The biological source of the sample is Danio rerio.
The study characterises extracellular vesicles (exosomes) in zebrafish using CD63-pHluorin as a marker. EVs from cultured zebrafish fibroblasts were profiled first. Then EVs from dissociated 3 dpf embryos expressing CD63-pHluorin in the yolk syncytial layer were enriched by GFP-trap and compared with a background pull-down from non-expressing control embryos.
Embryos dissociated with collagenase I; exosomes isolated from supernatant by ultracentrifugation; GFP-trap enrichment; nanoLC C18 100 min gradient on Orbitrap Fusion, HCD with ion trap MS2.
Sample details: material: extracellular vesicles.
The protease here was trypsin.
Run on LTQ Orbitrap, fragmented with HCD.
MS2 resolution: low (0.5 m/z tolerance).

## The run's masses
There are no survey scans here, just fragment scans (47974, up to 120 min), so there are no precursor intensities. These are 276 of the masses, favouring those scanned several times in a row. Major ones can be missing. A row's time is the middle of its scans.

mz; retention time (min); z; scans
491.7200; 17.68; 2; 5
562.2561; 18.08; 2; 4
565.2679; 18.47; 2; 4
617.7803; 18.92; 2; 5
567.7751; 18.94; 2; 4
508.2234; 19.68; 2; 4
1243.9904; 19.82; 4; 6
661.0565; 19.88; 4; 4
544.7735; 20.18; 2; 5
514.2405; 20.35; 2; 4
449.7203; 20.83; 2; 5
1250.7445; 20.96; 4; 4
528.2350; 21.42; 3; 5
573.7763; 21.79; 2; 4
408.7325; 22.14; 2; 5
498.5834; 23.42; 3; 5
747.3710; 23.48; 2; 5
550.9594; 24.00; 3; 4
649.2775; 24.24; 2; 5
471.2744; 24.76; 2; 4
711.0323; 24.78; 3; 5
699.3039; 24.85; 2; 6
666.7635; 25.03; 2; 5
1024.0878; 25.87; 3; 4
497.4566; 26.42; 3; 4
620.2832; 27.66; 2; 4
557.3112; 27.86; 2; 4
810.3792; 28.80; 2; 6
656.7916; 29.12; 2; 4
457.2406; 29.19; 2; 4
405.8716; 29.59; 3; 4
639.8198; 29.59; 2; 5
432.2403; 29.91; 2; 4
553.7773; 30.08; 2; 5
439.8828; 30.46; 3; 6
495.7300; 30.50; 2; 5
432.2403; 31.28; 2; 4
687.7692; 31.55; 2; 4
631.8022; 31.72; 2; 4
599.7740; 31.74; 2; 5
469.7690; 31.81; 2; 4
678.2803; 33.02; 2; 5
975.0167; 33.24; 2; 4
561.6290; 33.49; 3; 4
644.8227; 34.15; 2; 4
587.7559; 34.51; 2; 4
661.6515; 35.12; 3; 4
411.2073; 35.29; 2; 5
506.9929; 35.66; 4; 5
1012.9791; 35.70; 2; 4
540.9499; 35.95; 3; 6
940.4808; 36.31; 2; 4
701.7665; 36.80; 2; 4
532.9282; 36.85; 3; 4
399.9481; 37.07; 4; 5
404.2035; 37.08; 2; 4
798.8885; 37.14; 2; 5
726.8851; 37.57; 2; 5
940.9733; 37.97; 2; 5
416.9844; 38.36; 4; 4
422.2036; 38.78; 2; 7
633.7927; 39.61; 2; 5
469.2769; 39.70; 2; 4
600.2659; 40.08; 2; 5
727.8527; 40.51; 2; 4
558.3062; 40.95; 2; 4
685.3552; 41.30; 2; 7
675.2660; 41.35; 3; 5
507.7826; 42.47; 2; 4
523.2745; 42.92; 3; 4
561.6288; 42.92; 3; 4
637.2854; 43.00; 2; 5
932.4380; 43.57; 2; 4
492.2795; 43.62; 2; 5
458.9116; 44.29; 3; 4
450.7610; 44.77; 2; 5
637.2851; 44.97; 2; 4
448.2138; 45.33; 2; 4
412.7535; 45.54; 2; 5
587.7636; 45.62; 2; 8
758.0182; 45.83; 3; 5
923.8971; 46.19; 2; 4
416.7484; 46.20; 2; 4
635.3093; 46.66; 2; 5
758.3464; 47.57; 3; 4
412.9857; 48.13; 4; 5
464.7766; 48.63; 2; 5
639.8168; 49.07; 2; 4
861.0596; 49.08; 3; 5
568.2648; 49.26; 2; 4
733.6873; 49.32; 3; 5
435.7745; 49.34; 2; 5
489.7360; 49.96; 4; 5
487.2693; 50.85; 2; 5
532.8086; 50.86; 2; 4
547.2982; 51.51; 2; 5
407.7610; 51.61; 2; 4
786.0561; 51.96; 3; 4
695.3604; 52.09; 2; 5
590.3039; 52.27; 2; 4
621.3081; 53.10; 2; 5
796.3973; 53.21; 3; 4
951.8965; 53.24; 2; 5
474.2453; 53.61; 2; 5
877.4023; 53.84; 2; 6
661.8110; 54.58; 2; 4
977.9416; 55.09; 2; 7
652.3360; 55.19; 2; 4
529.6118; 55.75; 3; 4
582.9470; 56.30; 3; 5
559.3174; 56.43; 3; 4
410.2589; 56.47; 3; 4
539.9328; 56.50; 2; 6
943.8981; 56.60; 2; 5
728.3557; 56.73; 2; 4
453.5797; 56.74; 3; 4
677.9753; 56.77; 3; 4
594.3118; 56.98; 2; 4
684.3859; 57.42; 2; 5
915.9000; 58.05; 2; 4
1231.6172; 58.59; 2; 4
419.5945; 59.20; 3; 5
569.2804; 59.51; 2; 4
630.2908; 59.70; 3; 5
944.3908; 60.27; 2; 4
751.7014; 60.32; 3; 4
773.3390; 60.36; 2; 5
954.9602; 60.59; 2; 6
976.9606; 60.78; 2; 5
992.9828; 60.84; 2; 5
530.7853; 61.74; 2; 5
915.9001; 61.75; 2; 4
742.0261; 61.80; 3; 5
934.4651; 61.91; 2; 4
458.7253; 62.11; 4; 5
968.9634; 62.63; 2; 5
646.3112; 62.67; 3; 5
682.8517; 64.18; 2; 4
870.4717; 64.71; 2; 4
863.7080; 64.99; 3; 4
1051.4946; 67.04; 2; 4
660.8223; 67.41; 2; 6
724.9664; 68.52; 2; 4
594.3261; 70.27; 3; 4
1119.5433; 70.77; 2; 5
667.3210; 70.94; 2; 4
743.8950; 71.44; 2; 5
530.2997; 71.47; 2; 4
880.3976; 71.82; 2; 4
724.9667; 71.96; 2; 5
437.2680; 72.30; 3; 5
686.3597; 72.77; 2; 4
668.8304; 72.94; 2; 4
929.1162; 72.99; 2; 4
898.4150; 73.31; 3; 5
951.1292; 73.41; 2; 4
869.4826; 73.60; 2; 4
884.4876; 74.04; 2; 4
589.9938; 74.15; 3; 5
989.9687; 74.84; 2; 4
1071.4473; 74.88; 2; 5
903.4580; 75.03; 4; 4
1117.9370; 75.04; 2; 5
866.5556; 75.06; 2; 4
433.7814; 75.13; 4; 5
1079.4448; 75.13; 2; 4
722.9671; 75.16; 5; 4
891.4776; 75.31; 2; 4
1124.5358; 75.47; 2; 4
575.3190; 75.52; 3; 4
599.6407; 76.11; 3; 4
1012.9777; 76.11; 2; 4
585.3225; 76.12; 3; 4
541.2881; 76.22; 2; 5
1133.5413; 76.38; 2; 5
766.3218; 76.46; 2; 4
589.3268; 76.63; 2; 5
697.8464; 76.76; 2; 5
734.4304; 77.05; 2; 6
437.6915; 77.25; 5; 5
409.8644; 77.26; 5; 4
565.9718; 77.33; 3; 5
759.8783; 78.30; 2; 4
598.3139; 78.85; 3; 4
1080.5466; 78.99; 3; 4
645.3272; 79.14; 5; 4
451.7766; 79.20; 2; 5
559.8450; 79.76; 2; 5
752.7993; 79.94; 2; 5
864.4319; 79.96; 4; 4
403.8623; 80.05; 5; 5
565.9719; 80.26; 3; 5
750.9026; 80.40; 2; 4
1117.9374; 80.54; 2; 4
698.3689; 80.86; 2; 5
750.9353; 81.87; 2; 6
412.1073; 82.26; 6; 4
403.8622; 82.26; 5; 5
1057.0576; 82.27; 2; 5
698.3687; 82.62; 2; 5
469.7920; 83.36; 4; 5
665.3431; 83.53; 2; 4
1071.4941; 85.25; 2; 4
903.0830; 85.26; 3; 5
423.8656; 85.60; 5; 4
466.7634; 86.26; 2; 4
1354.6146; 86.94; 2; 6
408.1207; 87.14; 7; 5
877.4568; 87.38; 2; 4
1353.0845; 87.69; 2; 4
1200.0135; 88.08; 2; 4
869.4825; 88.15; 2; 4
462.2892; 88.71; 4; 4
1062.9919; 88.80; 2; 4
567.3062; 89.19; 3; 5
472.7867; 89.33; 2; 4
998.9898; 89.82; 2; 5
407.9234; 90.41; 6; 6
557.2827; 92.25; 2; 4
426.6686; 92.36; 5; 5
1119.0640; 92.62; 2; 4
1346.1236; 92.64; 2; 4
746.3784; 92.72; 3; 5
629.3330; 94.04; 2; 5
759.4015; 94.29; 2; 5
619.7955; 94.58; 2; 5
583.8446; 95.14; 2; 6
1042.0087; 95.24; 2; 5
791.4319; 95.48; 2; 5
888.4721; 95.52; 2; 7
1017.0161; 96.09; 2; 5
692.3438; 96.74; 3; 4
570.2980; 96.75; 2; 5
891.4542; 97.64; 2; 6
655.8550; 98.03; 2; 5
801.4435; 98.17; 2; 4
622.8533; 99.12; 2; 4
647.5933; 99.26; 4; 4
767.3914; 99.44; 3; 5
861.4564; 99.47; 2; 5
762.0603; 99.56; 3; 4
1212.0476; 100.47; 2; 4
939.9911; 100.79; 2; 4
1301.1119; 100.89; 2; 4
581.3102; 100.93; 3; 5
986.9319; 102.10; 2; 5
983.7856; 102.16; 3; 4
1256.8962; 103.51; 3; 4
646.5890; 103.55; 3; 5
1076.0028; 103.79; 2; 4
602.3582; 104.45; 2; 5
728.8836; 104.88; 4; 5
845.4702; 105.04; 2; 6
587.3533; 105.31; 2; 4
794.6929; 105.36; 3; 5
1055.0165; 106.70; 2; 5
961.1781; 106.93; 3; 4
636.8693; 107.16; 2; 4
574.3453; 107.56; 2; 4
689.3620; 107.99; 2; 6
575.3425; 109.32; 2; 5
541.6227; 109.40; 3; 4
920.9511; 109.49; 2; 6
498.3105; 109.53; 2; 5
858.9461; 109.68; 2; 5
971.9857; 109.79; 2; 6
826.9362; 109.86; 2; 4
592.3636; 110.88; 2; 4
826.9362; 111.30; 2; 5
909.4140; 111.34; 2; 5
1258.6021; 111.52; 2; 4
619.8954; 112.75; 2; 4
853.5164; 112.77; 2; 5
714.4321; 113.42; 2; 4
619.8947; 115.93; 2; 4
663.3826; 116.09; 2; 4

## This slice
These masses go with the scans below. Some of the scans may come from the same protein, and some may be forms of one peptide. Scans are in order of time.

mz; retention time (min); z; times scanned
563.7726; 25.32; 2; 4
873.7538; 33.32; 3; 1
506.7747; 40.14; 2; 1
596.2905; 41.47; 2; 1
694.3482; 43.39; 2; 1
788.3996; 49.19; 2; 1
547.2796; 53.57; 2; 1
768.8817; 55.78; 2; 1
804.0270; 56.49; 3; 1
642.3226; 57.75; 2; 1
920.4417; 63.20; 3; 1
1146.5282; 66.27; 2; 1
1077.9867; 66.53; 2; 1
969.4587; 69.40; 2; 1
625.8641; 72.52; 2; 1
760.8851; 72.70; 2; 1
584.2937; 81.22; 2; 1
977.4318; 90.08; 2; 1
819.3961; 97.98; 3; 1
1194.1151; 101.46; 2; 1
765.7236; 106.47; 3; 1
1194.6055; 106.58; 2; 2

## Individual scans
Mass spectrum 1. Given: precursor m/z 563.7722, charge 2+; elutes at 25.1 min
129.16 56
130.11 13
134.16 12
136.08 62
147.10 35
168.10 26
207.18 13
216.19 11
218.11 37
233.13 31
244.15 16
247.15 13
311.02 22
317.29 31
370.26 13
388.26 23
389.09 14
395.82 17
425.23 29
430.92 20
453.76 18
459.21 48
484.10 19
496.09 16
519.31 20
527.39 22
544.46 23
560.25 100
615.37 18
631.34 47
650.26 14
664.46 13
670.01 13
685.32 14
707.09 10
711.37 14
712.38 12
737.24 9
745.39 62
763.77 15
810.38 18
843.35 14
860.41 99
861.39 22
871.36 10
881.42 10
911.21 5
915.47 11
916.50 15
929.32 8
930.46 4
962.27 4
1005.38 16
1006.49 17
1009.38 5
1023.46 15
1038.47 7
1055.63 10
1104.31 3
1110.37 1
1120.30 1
ID: no reliable match

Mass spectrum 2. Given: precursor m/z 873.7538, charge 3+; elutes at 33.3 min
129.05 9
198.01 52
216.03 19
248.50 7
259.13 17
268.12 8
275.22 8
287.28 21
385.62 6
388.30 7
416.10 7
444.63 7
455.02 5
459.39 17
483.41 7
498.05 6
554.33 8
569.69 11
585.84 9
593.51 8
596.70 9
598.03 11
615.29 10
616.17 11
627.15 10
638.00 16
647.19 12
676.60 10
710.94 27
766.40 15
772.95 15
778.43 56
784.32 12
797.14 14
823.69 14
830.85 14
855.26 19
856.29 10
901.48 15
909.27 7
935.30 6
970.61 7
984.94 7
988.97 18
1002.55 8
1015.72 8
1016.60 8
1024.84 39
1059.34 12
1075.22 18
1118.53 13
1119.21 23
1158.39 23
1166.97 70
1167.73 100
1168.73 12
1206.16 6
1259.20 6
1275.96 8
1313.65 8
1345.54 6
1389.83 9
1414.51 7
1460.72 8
ID: GSAAPSTASEDGGAADTGNTAGQSVALKK [99%]
Peaks accounted for: 275.22 -> y2 | 388.30 -> y3 | 459.39 -> y4 | 416.10 -> y8^2 | 901.48 -> y9 | 1002.55 -> y10 | 638.00 -> y13^2 | 1389.83 -> y14 | 1460.72 -> y15 | 766.40 -> y16^2 | 823.69 -> y18^2 | 988.97 -> y21^2 | 1024.84 -> y22^2 | 1075.22 -> y23^2 | 1118.53 -> y24^2 | 1166.97 -> y25^2 | 778.43 -> y25^3 | 216.03 -> b3 | 287.28 -> b4 | 616.17 -> b15^2 | 1345.54 -> b16 | 1015.72 -> y22-18^2 | 198.01 -> b3-18 | 554.33 -> b7-18 | 259.13 -> a4

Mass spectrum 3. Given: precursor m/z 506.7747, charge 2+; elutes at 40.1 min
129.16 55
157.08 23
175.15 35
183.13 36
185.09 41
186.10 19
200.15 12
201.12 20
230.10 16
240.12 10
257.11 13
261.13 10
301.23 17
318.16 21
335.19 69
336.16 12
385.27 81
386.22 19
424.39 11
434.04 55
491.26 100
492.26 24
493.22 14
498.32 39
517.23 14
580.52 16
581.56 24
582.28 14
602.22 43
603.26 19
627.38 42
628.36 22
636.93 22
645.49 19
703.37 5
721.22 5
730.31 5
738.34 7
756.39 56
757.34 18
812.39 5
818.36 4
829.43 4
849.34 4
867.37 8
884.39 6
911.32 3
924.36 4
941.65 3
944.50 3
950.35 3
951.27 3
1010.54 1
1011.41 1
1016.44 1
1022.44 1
ID: AGQEEIPIR [99%]
Peaks accounted for: 175.15 -> y1 | 385.27 -> y3 | 498.32 -> y4 | 627.38 -> y5 | 756.39 -> y6 | 884.39 -> y7 | 941.65 -> y8 | 129.16 -> b2 | 257.11 -> b3 | 386.22 -> b4 | 157.08 -> y1-18 | 738.34 -> y6-18 | 240.12 -> b3-17 | 757.34 -> y6 iso1

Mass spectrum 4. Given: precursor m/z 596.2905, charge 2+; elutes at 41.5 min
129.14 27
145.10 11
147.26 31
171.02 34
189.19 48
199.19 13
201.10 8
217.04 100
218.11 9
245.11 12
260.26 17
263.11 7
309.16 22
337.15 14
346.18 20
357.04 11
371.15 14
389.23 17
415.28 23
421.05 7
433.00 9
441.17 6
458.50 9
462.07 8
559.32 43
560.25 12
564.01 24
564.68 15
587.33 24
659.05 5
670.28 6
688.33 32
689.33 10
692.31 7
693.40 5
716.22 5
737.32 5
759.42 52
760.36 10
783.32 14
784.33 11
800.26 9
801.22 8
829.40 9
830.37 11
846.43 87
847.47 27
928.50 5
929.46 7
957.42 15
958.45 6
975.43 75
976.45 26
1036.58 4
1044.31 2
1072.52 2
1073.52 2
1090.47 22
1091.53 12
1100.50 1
ID: TDESAEGIELK [99%]
Peaks accounted for: 147.26 -> y1 | 260.26 -> y2 | 389.23 -> y3 | 559.32 -> y5 | 688.33 -> y6 | 759.42 -> y7 | 846.43 -> y8 | 975.43 -> y9 | 1090.47 -> y10 | 217.04 -> b2 | 346.18 -> b3 | 433.00 -> b4 | 129.14 -> y1-18 | 670.28 -> y6-18 | 829.40 -> y8-17 | 957.42 -> y9-18 | 1072.52 -> y10-18 | 1073.52 -> y10-17 | 199.19 -> b2-18 | 189.19 -> a2 | 371.15 -> y3-18 or y7-18^2 | 587.33 -> precursor-18^2 | 560.25 -> y5 iso1 | 689.33 -> y6 iso1 | 760.36 -> y7 iso1 | 847.47 -> y8 iso1 | 976.45 -> y9 iso1 | 1091.53 -> y10 iso1

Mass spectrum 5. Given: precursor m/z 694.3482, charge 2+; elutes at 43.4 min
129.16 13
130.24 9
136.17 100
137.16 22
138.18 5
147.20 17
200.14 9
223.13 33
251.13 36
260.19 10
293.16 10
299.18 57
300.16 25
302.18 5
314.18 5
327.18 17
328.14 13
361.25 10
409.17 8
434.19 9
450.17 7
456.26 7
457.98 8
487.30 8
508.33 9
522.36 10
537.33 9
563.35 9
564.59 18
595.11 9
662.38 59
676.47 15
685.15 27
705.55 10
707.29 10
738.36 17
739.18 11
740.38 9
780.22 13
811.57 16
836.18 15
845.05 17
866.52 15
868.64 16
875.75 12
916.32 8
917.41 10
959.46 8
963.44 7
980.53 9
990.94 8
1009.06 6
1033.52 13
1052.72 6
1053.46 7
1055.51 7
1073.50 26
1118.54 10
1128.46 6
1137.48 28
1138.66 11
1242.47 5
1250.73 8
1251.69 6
ID: HLM[Oxidation]DNLGTETLK [99%]
Peaks accounted for: 147.20 -> y1 | 260.19 -> y2 | 361.25 -> y3 | 875.75 -> y8 | 1137.48 -> y10 | 1250.73 -> y11 | 251.13 -> b2 | 1128.46 -> b10 | 129.16 -> y1-18 | 780.22 -> b7-17 | 223.13 -> a2 | 1138.66 -> y10 iso1 | 1251.69 -> y11 iso1

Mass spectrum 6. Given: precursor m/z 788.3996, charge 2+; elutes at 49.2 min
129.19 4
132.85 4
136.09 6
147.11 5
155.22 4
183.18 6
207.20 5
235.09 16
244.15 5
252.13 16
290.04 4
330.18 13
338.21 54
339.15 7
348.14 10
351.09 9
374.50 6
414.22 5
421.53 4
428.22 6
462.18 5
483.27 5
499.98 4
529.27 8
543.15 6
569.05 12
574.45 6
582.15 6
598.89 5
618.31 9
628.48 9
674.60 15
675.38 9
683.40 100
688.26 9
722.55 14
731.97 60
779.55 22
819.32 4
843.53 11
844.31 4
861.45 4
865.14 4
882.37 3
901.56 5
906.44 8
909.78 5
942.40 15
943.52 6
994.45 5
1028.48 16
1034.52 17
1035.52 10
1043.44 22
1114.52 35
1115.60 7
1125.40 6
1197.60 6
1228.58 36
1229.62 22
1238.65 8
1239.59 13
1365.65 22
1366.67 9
ID: IPHNATVQVYDYR [99%]
Peaks accounted for: 338.21 -> y2 | 942.40 -> y7 | 1043.44 -> y8 | 1114.52 -> y9 | 1228.58 -> y10 | 1365.65 -> y11 | 683.40 -> y11^2 | 731.97 -> y12^2 | 348.14 -> b3 | 462.18 -> b4 | 861.45 -> b8 | 1238.65 -> b11 | 330.18 -> b3-18 | 183.18 -> a2 | 843.53 -> y6 or b8-18 | 779.55 -> precursor-18^2 | 136.09 -> imm Y | 1115.60 -> y9 iso1 | 1229.62 -> y10 iso1 | 1366.67 -> y11 iso1

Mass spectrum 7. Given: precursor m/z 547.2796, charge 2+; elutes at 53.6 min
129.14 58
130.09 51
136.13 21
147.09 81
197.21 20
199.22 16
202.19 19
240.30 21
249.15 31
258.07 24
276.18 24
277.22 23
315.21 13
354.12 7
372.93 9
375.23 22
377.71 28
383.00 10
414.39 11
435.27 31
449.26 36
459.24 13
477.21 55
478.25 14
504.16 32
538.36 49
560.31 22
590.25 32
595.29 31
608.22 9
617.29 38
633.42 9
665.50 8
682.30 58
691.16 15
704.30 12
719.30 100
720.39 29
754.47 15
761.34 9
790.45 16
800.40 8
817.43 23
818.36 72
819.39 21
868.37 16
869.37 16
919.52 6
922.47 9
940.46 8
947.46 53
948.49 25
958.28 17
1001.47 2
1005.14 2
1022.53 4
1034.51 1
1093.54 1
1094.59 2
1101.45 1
ID: [Gln->pyro-Glu]-QIDHLEVEK [99%]
Peaks accounted for: 147.09 -> y1 | 276.18 -> y2 | 375.23 -> y3 | 504.16 -> y4 | 617.29 -> y5 | 754.47 -> y6 | 377.71 -> y6^2 | 869.37 -> y7 | 435.27 -> y7^2 | 477.21 -> b4 | 590.25 -> b5 | 719.30 -> b6 | 818.36 -> b7 | 947.46 -> b8 | 129.14 -> y1-18 | 258.07 -> y2-18 | 459.24 -> b4-18 | 800.40 -> b7-18 | 197.21 -> a2 | 919.52 -> a8 | 538.36 -> precursor-18^2 | 478.25 -> b4 iso1 | 720.39 -> b6 iso1 | 819.39 -> b7 iso1 | 948.49 -> b8 iso1

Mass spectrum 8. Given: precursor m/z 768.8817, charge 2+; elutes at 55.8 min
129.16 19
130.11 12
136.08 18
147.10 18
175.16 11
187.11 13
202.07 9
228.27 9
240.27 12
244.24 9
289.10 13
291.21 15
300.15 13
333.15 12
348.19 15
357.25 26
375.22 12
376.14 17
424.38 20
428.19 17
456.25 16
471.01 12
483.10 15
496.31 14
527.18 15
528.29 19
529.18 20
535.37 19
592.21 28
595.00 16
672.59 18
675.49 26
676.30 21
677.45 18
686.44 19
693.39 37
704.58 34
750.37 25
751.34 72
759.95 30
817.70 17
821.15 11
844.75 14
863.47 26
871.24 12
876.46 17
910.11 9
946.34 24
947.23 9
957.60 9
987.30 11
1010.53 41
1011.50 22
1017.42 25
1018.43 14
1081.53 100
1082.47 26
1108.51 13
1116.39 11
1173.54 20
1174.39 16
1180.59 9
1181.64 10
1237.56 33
ID: ADIGVAM[Oxidation]GITGSDVSK [99%]
Peaks accounted for: 147.10 -> y1 | 333.15 -> y3 | 535.37 -> y5 | 592.21 -> y6 | 693.39 -> y7 | 863.47 -> y9 | 1010.53 -> y10 | 1081.53 -> y11 | 1180.59 -> y12 | 1237.56 -> y13 | 187.11 -> b2 | 300.15 -> b3 | 357.25 -> b4 | 456.25 -> b5 | 527.18 -> b6 | 129.16 -> y1-18 | 428.19 -> a5 | 759.95 -> precursor-18^2 | 1011.50 -> y10 iso1 | 1082.47 -> y11 iso1

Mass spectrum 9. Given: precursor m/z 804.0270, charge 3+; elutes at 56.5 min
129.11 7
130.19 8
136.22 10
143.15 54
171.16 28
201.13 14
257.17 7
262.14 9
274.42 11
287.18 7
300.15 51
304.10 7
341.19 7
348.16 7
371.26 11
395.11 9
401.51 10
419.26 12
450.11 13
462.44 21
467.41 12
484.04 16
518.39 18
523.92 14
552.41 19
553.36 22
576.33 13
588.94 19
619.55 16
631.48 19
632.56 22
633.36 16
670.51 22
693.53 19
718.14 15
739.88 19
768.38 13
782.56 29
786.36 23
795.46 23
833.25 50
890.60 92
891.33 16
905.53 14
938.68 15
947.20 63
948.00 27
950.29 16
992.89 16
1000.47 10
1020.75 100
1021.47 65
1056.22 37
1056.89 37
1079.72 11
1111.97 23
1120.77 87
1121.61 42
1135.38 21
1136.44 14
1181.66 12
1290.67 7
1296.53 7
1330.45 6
ID: AVEAFIDTQGDEAEEEERESR [99%]
Peaks accounted for: 262.14 -> y2 | 274.42 -> y4^2 | 632.56 -> y10^2 | 782.56 -> y13^2 | 833.25 -> y14^2 | 890.60 -> y15^2 | 947.20 -> y16^2 | 1020.75 -> y17^2 | 1056.22 -> y18^2 | 1120.77 -> y19^2 | 171.16 -> b2 | 300.15 -> b3 | 371.26 -> b4 | 518.39 -> b5 | 631.48 -> b6 | 1330.45 -> b13-17 | 143.15 -> a2

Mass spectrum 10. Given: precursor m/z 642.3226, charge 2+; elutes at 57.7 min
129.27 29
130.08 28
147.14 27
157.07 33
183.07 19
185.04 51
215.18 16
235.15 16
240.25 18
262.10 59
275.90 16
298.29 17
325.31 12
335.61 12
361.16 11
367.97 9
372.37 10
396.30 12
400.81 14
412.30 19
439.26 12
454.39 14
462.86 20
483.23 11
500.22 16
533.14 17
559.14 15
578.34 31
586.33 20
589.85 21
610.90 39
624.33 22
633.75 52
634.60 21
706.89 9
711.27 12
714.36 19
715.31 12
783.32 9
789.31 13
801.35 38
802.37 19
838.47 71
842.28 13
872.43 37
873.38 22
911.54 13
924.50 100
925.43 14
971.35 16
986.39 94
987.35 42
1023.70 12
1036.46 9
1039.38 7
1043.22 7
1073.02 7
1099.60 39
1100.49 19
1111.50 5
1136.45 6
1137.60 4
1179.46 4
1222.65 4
ID: SPINASQFYTR [99%]
Peaks accounted for: 439.26 -> y3 | 586.33 -> y4 | 714.36 -> y5 | 801.35 -> y6 | 872.43 -> y7 | 986.39 -> y8 | 1099.60 -> y9 | 185.04 -> b2 | 298.29 -> b3 | 412.30 -> b4 | 483.23 -> b5 | 1179.46 -> y10-17 | 157.07 -> a2 | 633.75 -> precursor-18^2 | 802.37 -> y6 iso1 | 873.38 -> y7 iso1 | 987.35 -> y8 iso1 | 1100.49 -> y9 iso1

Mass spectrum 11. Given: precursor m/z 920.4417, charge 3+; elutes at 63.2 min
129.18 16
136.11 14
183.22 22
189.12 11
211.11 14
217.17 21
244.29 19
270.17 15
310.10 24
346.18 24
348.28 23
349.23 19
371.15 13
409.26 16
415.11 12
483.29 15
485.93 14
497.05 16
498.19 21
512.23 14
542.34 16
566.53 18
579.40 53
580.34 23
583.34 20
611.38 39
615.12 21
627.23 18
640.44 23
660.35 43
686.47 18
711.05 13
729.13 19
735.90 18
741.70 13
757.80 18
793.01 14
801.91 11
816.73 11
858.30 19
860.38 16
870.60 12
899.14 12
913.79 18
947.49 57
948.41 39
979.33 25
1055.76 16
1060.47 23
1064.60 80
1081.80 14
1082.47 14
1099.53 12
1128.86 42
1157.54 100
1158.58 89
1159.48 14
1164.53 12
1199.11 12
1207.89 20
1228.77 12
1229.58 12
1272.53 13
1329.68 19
ID: TDESAEGIELKEQTAPLSAEGEETPK [99%]
Peaks accounted for: 244.29 -> y2 | 660.35 -> y6 | 860.38 -> y8 | 947.49 -> y9 | 1060.47 -> y10 | 1157.54 -> y11 | 579.40 -> y11^2 | 1228.77 -> y12 | 858.30 -> y16^2 | 979.33 -> y18^2 | 1128.86 -> y21^2 | 217.17 -> b2 | 346.18 -> b3 | 801.91 -> b15^2 | 415.11 -> b4-18 | 793.01 -> b15-18^2 | 189.12 -> a2 | 1207.89 -> y23^2 or b23^2 | 1329.68 -> y13 or y25^2 | 948.41 -> y9 iso1 | 1158.58 -> y11 iso1

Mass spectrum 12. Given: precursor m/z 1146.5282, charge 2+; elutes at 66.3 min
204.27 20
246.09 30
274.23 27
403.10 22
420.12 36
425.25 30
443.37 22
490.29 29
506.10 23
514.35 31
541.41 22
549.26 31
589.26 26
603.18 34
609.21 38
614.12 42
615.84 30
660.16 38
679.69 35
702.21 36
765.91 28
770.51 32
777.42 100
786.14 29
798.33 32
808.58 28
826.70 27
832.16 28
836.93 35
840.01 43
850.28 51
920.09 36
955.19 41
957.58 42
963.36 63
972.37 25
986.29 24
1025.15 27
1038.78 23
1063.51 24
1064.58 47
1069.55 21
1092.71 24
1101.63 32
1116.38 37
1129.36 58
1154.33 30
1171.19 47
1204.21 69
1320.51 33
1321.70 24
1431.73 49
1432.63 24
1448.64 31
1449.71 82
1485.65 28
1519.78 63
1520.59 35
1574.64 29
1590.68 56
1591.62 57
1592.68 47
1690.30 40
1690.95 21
ID: LC[Carbamidomethyl]AEEVAAQEQTGQVEEC[Carbamidomethyl]LK [99%]
Peaks accounted for: 420.12 -> y3 | 549.26 -> y4 | 777.42 -> y6 | 1063.51 -> y9 | 1320.51 -> y11 | 1448.64 -> y12 | 1519.78 -> y13 | 1590.68 -> y14 | 274.23 -> b2 | 603.18 -> b5 | 702.21 -> b6 | 972.37 -> b9 | 1101.63 -> b10 | 403.10 -> y3-17 | 246.09 -> a2 | 1321.70 -> y11 iso1 | 1520.59 -> y13 iso1 | 1591.62 -> y14 iso1

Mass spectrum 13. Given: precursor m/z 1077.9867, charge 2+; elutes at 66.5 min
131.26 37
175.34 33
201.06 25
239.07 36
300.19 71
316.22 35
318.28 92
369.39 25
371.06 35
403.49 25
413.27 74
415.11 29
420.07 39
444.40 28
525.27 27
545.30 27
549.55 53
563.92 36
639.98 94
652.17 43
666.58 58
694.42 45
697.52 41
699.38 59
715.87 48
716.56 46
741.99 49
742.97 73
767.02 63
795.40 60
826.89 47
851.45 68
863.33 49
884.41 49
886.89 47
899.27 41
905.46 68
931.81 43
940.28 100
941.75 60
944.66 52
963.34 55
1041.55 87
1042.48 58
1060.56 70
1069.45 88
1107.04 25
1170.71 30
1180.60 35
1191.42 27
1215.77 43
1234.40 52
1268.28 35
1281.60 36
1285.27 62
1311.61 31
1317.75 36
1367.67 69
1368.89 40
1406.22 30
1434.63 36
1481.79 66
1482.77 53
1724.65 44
ID: TTDLNENGLQEDEFESSVK [99%]
Peaks accounted for: 420.07 -> y4 | 549.55 -> y5 | 940.28 -> y8 | 1367.67 -> y12 | 1481.79 -> y13 | 1724.65 -> y15 | 318.28 -> b3 | 545.30 -> b5 | 1215.77 -> b11 | 300.19 -> b3-18 | 413.27 -> b4-18 | 175.34 -> a2 | 403.49 -> a4 or y4-17 | 1482.77 -> y13 iso1

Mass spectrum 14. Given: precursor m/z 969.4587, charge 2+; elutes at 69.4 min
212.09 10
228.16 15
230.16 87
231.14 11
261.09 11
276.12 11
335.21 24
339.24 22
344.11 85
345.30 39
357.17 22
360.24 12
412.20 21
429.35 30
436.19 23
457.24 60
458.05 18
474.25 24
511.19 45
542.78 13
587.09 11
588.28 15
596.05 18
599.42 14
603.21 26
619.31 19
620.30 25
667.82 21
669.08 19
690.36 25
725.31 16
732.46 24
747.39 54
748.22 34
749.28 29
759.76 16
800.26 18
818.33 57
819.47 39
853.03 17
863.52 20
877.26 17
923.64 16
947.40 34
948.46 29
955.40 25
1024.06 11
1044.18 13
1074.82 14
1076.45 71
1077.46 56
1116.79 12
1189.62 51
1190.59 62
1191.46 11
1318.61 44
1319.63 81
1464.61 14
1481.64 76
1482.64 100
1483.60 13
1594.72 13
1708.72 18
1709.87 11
ID: not identified

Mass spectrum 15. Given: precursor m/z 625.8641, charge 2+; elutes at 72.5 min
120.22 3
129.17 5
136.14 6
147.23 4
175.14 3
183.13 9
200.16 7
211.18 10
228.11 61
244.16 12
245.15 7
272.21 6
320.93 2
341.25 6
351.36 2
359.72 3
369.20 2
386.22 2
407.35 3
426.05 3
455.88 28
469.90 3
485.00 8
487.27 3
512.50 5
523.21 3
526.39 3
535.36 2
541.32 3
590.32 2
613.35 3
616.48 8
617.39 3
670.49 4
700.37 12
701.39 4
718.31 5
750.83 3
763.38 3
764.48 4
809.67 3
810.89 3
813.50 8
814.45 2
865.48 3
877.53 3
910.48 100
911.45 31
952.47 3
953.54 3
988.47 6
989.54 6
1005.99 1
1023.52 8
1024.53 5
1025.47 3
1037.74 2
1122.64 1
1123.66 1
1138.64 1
ID: LNIPLSQVNPR [99%]
Peaks accounted for: 175.14 -> y1 | 272.21 -> y2 | 386.22 -> y3 | 613.35 -> y5 | 700.37 -> y6 | 813.50 -> y7 | 407.35 -> y7^2 | 910.48 -> y8 | 455.88 -> y8^2 | 1023.52 -> y9 | 228.11 -> b2 | 341.25 -> b3 | 865.48 -> b8 | 369.20 -> y3-17 | 211.18 -> b2-17 | 200.16 -> a2 | 701.39 -> y6 iso1 | 814.45 -> y7 iso1 | 911.45 -> y8 iso1 | 1024.53 -> y9 iso1

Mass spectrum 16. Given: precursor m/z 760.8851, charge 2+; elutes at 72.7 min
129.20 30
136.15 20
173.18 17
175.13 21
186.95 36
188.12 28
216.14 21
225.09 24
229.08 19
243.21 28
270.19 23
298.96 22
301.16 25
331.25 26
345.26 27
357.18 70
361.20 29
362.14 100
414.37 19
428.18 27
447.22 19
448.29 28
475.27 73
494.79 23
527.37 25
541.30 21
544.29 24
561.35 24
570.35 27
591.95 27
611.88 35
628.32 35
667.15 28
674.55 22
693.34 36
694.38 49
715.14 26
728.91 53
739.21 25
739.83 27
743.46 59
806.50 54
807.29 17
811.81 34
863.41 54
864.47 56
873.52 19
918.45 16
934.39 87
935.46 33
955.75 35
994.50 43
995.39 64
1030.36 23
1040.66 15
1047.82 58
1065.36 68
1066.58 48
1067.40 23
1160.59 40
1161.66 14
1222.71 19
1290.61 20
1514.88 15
Compared with scan 8, this peptide measures about 15.99 Da lighter. The peaks in common include that scan's b2, b4, b6, y7 and y9. Shifted by that mass: scan 8's y10 to 994.50, y11 to 1065.36.
ID: ADIGVAMGITGSDVSK [99%]
Peaks accounted for: 448.29 -> y4 | 693.34 -> y7 | 806.50 -> y8 | 863.41 -> y9 | 994.50 -> y10 | 1065.36 -> y11 | 186.95 -> b2 | 357.18 -> b4 | 527.37 -> b6 | 216.14 -> y2-18 | 428.18 -> a5

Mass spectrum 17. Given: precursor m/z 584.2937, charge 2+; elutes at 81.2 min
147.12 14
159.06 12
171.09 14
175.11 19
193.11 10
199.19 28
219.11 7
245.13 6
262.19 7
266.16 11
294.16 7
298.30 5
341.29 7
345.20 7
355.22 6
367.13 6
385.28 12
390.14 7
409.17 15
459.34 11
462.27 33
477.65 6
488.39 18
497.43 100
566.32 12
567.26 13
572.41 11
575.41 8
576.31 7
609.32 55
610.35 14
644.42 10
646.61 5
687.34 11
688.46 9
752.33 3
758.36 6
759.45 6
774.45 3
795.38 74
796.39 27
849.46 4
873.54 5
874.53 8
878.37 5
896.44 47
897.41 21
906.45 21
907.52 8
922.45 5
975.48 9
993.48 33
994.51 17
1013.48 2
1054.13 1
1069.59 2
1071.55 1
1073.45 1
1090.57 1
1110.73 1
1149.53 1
ID: SSPTWFSLSR [99%]
Peaks accounted for: 262.19 -> y2 | 462.27 -> y4 | 609.32 -> y5 | 795.38 -> y6 | 896.44 -> y7 | 993.48 -> y8 | 497.43 -> y8^2 | 906.45 -> b8 | 245.13 -> y2-17 | 488.39 -> y8-18^2 | 355.22 -> b4-18 | 147.12 -> a2 | 345.20 -> a4 | 175.11 -> b2 or y1 | 975.48 -> b9-18 or y8-18 | 575.41 -> precursor-18^2 | 159.06 -> imm W | 610.35 -> y5 iso1 | 796.39 -> y6 iso1 | 897.41 -> y7 iso1 | 907.52 -> b8 iso1 | 994.51 -> y8 iso1

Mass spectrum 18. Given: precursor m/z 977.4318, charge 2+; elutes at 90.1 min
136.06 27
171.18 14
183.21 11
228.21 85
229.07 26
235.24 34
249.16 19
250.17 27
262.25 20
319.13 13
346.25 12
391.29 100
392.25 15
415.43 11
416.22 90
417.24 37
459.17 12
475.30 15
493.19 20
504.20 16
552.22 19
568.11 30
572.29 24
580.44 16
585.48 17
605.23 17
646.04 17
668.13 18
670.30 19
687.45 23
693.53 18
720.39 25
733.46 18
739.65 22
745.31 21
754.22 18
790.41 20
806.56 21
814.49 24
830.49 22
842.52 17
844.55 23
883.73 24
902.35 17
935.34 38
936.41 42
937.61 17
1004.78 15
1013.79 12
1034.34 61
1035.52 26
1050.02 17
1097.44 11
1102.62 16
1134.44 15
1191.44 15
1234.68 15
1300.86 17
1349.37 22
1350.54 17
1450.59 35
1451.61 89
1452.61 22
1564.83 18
ID: INYITDSLVEDC[Carbamidomethyl]DPHY [99%]
Peaks accounted for: 319.13 -> y2 | 416.22 -> y3 | 935.34 -> y7 | 1034.34 -> y8 | 1450.59 -> y12 | 228.21 -> b2 | 391.29 -> b3 | 504.20 -> b4 | 605.23 -> b5 | 720.39 -> b6 | 790.41 -> b7-17 | 136.06 -> imm Y | 392.25 -> b3 iso1 | 1035.52 -> y8 iso1

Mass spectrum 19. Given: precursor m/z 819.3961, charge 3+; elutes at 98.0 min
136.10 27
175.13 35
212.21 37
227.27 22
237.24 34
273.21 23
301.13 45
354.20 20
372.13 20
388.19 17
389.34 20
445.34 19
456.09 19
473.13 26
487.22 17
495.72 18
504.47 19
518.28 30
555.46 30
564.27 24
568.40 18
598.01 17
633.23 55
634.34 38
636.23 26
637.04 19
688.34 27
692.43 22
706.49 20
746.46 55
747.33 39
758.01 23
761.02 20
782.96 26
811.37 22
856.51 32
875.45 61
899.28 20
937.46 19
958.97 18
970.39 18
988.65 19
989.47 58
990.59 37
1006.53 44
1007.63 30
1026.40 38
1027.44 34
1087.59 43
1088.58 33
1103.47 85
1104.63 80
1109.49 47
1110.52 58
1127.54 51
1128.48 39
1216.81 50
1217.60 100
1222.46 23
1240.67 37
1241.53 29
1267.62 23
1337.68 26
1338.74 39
ID: TYAHYFDQTIINNEIDETIR [99%]
Peaks accounted for: 175.13 -> y1 | 389.34 -> y3 | 518.28 -> y4 | 633.23 -> y5 | 746.46 -> y6 | 875.45 -> y7 | 989.47 -> y8 | 1103.47 -> y9 | 1216.81 -> y10 | 473.13 -> b4 | 636.23 -> b5 | 1026.40 -> b8 | 1127.54 -> b9 | 564.27 -> b9^2 | 1240.67 -> b10 | 970.39 -> b16^2 | 1109.49 -> b9-18 | 1222.46 -> b10-18 | 237.24 -> a2 or b4^2 | 136.10 -> imm Y | 990.59 -> y8 iso1 | 1128.48 -> b9 iso1 | 1241.53 -> b10 iso1

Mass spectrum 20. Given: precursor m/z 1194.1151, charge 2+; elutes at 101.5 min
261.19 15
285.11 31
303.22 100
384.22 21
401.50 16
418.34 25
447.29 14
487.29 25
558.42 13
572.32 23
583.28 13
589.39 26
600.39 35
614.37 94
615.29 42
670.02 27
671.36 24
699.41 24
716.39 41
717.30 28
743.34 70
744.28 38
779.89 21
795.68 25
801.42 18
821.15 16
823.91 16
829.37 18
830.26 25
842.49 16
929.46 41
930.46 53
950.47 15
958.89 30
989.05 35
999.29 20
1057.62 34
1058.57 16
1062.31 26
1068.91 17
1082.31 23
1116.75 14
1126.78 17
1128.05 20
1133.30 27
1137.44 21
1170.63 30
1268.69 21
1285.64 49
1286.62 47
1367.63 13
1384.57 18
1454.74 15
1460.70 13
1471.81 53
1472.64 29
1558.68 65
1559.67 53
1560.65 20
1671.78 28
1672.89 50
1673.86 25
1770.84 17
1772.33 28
ID: FGQNGLVISSVDIQSVEPVDQR [99%]
Peaks accounted for: 303.22 -> y2 | 418.34 -> y3 | 614.37 -> y5 | 743.34 -> y6 | 842.49 -> y7 | 929.46 -> y8 | 1057.62 -> y9 | 1170.63 -> y10 | 1285.64 -> y11 | 1384.57 -> y12 | 1471.81 -> y13 | 1558.68 -> y14 | 779.89 -> y14^2 | 1671.78 -> y15 | 1770.84 -> y16 | 447.29 -> b4 | 716.39 -> b7 | 829.37 -> b8 | 285.11 -> y2-18 | 1268.69 -> y11-17 | 1367.63 -> y12-17 | 1454.74 -> y13-17 | 487.29 -> b5-17 | 600.39 -> b6-17 | 699.41 -> b7-17 | 589.39 -> a6 | 801.42 -> a8 | 615.29 -> y5 iso1 | 744.28 -> y6 iso1 | 1058.57 -> y9 iso1 | 1286.62 -> y11 iso1 | 1472.64 -> y13 iso1 | 1559.67 -> y14 iso1

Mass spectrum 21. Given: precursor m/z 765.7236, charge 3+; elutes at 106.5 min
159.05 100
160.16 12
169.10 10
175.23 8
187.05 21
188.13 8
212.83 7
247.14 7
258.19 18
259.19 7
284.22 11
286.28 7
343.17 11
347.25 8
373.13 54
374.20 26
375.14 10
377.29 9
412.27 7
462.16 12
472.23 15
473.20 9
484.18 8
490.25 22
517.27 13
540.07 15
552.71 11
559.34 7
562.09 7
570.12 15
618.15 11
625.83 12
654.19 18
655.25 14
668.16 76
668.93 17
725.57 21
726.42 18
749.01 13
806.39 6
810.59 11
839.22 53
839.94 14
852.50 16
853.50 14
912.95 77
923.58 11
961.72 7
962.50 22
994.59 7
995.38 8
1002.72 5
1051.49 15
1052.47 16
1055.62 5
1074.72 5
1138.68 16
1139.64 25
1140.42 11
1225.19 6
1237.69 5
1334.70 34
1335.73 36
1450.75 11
ID: DAWVFGGIDPVSGAAVVHENVR [99%]
Peaks accounted for: 175.23 -> y1 | 517.27 -> y4 | 654.19 -> y5 | 377.29 -> y6^2 | 852.50 -> y7 | 923.58 -> y8 | 462.16 -> y8^2 | 994.59 -> y9 | 1051.49 -> y10 | 1138.68 -> y11 | 1237.69 -> y12 | 1334.70 -> y13 | 668.16 -> y13^2 | 725.57 -> y14^2 | 484.18 -> y14^3 | 810.59 -> y16^2 | 839.22 -> y17^2 | 912.95 -> y18^2 | 962.50 -> y19^2 | 187.05 -> b2 | 373.13 -> b3 | 472.23 -> b4 | 169.10 -> b2-18 | 570.12 -> y11^2 or b11-18^2 | 1052.47 -> b21-17^2 or b21-18^2 | 159.05 -> imm W | 1335.73 -> y13 iso1

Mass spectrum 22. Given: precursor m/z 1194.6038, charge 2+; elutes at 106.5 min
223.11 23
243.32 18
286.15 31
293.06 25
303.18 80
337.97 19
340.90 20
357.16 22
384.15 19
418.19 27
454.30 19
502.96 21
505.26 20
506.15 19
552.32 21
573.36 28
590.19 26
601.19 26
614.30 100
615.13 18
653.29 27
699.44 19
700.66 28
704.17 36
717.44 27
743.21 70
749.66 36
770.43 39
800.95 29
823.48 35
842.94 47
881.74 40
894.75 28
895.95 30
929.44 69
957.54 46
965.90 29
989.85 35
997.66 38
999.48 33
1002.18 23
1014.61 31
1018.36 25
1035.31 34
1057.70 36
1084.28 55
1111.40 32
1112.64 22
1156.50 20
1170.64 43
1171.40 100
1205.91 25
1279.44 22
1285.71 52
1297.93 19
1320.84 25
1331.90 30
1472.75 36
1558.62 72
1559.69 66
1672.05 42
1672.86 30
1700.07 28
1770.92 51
Against scan 20, this peptide measures about 0.98 Da heavier. Recurring here: that scan's y6, y8, y9, y10, y11, y14, y15 and y16.
ID: FGQN[Deamidated]GLVISSVDIQSVEPVDQR [90%]; alternatively FGQ[Deamidated]NGLVISSVDIQSVEPVDQR [10%]
Peaks accounted for (top candidate): 303.18 -> y2 | 418.19 -> y3 | 614.30 -> y5 | 743.21 -> y6 | 929.44 -> y8 | 1057.70 -> y9 | 1170.64 -> y10 | 1285.71 -> y11 | 1558.62 -> y14 | 1672.05 -> y15 | 1770.92 -> y16 | 505.26 -> b5 | 717.44 -> b7 | 1331.90 -> b13 | 601.19 -> b6-17 | 699.44 -> b7-18 | 590.19 -> a6 | 615.13 -> y5 iso1 | 1559.69 -> y14 iso1 | 1672.86 -> y15 iso1

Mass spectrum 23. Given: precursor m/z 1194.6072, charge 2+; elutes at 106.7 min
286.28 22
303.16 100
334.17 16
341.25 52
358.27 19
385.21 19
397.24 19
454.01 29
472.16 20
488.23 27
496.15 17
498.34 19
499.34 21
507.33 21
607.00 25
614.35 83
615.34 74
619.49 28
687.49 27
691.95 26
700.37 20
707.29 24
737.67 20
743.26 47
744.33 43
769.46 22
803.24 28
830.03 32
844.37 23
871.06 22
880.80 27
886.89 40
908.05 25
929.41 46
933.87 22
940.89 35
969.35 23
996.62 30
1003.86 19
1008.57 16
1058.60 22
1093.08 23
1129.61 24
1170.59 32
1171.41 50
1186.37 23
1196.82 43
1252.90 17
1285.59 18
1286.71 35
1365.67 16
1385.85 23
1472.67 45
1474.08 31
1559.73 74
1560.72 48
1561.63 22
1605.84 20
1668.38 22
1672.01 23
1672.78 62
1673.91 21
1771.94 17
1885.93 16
Same precursor as scan 22 and at about the same time. A modification may sit on another residue here, which would move the fragments between the two sites. Shared peaks include scan 22's y2, y5, y6 and y8.
ID: FGQNGLVISSVDIQ[Deamidated]SVEPVDQR [98%]
Peaks accounted for: 303.16 -> y2 | 614.35 -> y5 | 743.26 -> y6 | 929.41 -> y8 | 1058.60 -> y9 | 1171.41 -> y10 | 1286.71 -> y11 | 1472.67 -> y13 | 1559.73 -> y14 | 1672.78 -> y15 | 1771.94 -> y16 | 886.89 -> y16^2 | 1560.72 -> y14 iso1 | 1673.91 -> y15 iso1

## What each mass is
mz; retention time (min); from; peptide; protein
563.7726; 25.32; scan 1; unlabelled; -
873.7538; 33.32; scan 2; GSAAPSTASEDGGAADTGNTAGQSVALKK; slc7a8a
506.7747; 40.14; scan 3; AGQEEIPIR; atp1a2a
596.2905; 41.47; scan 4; TDESAEGIELK; slc7a8a
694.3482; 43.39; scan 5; HLM[Oxidation]DNLGTETLK; mvp
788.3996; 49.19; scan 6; IPHNATVQVYDYR; mvp
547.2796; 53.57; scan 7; [Gln->pyro-Glu]-QIDHLEVEK; mvp
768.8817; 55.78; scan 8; ADIGVAM[Oxidation]GITGSDVSK; atp1a2a
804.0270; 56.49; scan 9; AVEAFIDTQGDEAEEEERESR; mvp
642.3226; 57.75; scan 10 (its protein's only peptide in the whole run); SPINASQFYTR; tmem179b (rests on one peptide)
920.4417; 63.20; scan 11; TDESAEGIELKEQTAPLSAEGEETPK; slc7a8a
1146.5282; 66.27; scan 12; LC[Carbamidomethyl]AEEVAAQEQTGQVEEC[Carbamidomethyl]LK; glg1a
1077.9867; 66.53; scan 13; TTDLNENGLQEDEFESSVK; lnpep
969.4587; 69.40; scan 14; unlabelled; -
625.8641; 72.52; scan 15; LNIPLSQVNPR; atp1a2a
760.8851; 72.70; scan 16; ADIGVAMGITGSDVSK; atp1a2a
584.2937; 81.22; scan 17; SSPTWFSLSR; atp1a2a
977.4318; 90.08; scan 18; INYITDSLVEDC[Carbamidomethyl]DPHY; gde1
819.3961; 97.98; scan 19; TYAHYFDQTIINNEIDETIR; caska
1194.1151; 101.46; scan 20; FGQNGLVISSVDIQSVEPVDQR; mvp
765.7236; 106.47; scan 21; DAWVFGGIDPVSGAAVVHENVR; naalad2
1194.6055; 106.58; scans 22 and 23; FGQNGLVISSVDIQ[Deamidated]SVEPVDQR; mvp

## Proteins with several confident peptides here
- Scans 2, 4 and 11: 3 peptides of Large neutral amino acids transporter small subunit 2 (slc7a8a, E7EXU6). These scans cover residues 9-37 and 502-527 of its 531 residues.
- Scans 3, 8, 15, 16 and 17: 4 peptides of Sodium/potassium-transporting ATPase subunit alpha (atp1a2a, Q9DGL5). These scans cover residues 409-418, 430-438, 642-652 and 722-737 of its 1017 residues.
- Scans 5, 6, 7, 9, 20, 22 and 23: 5 peptides of Major vault protein (mvp, Q6P3L0). These scans cover residues 340-360, 476-488, 632-653, 779-787 and 801-812 of its 863 residues.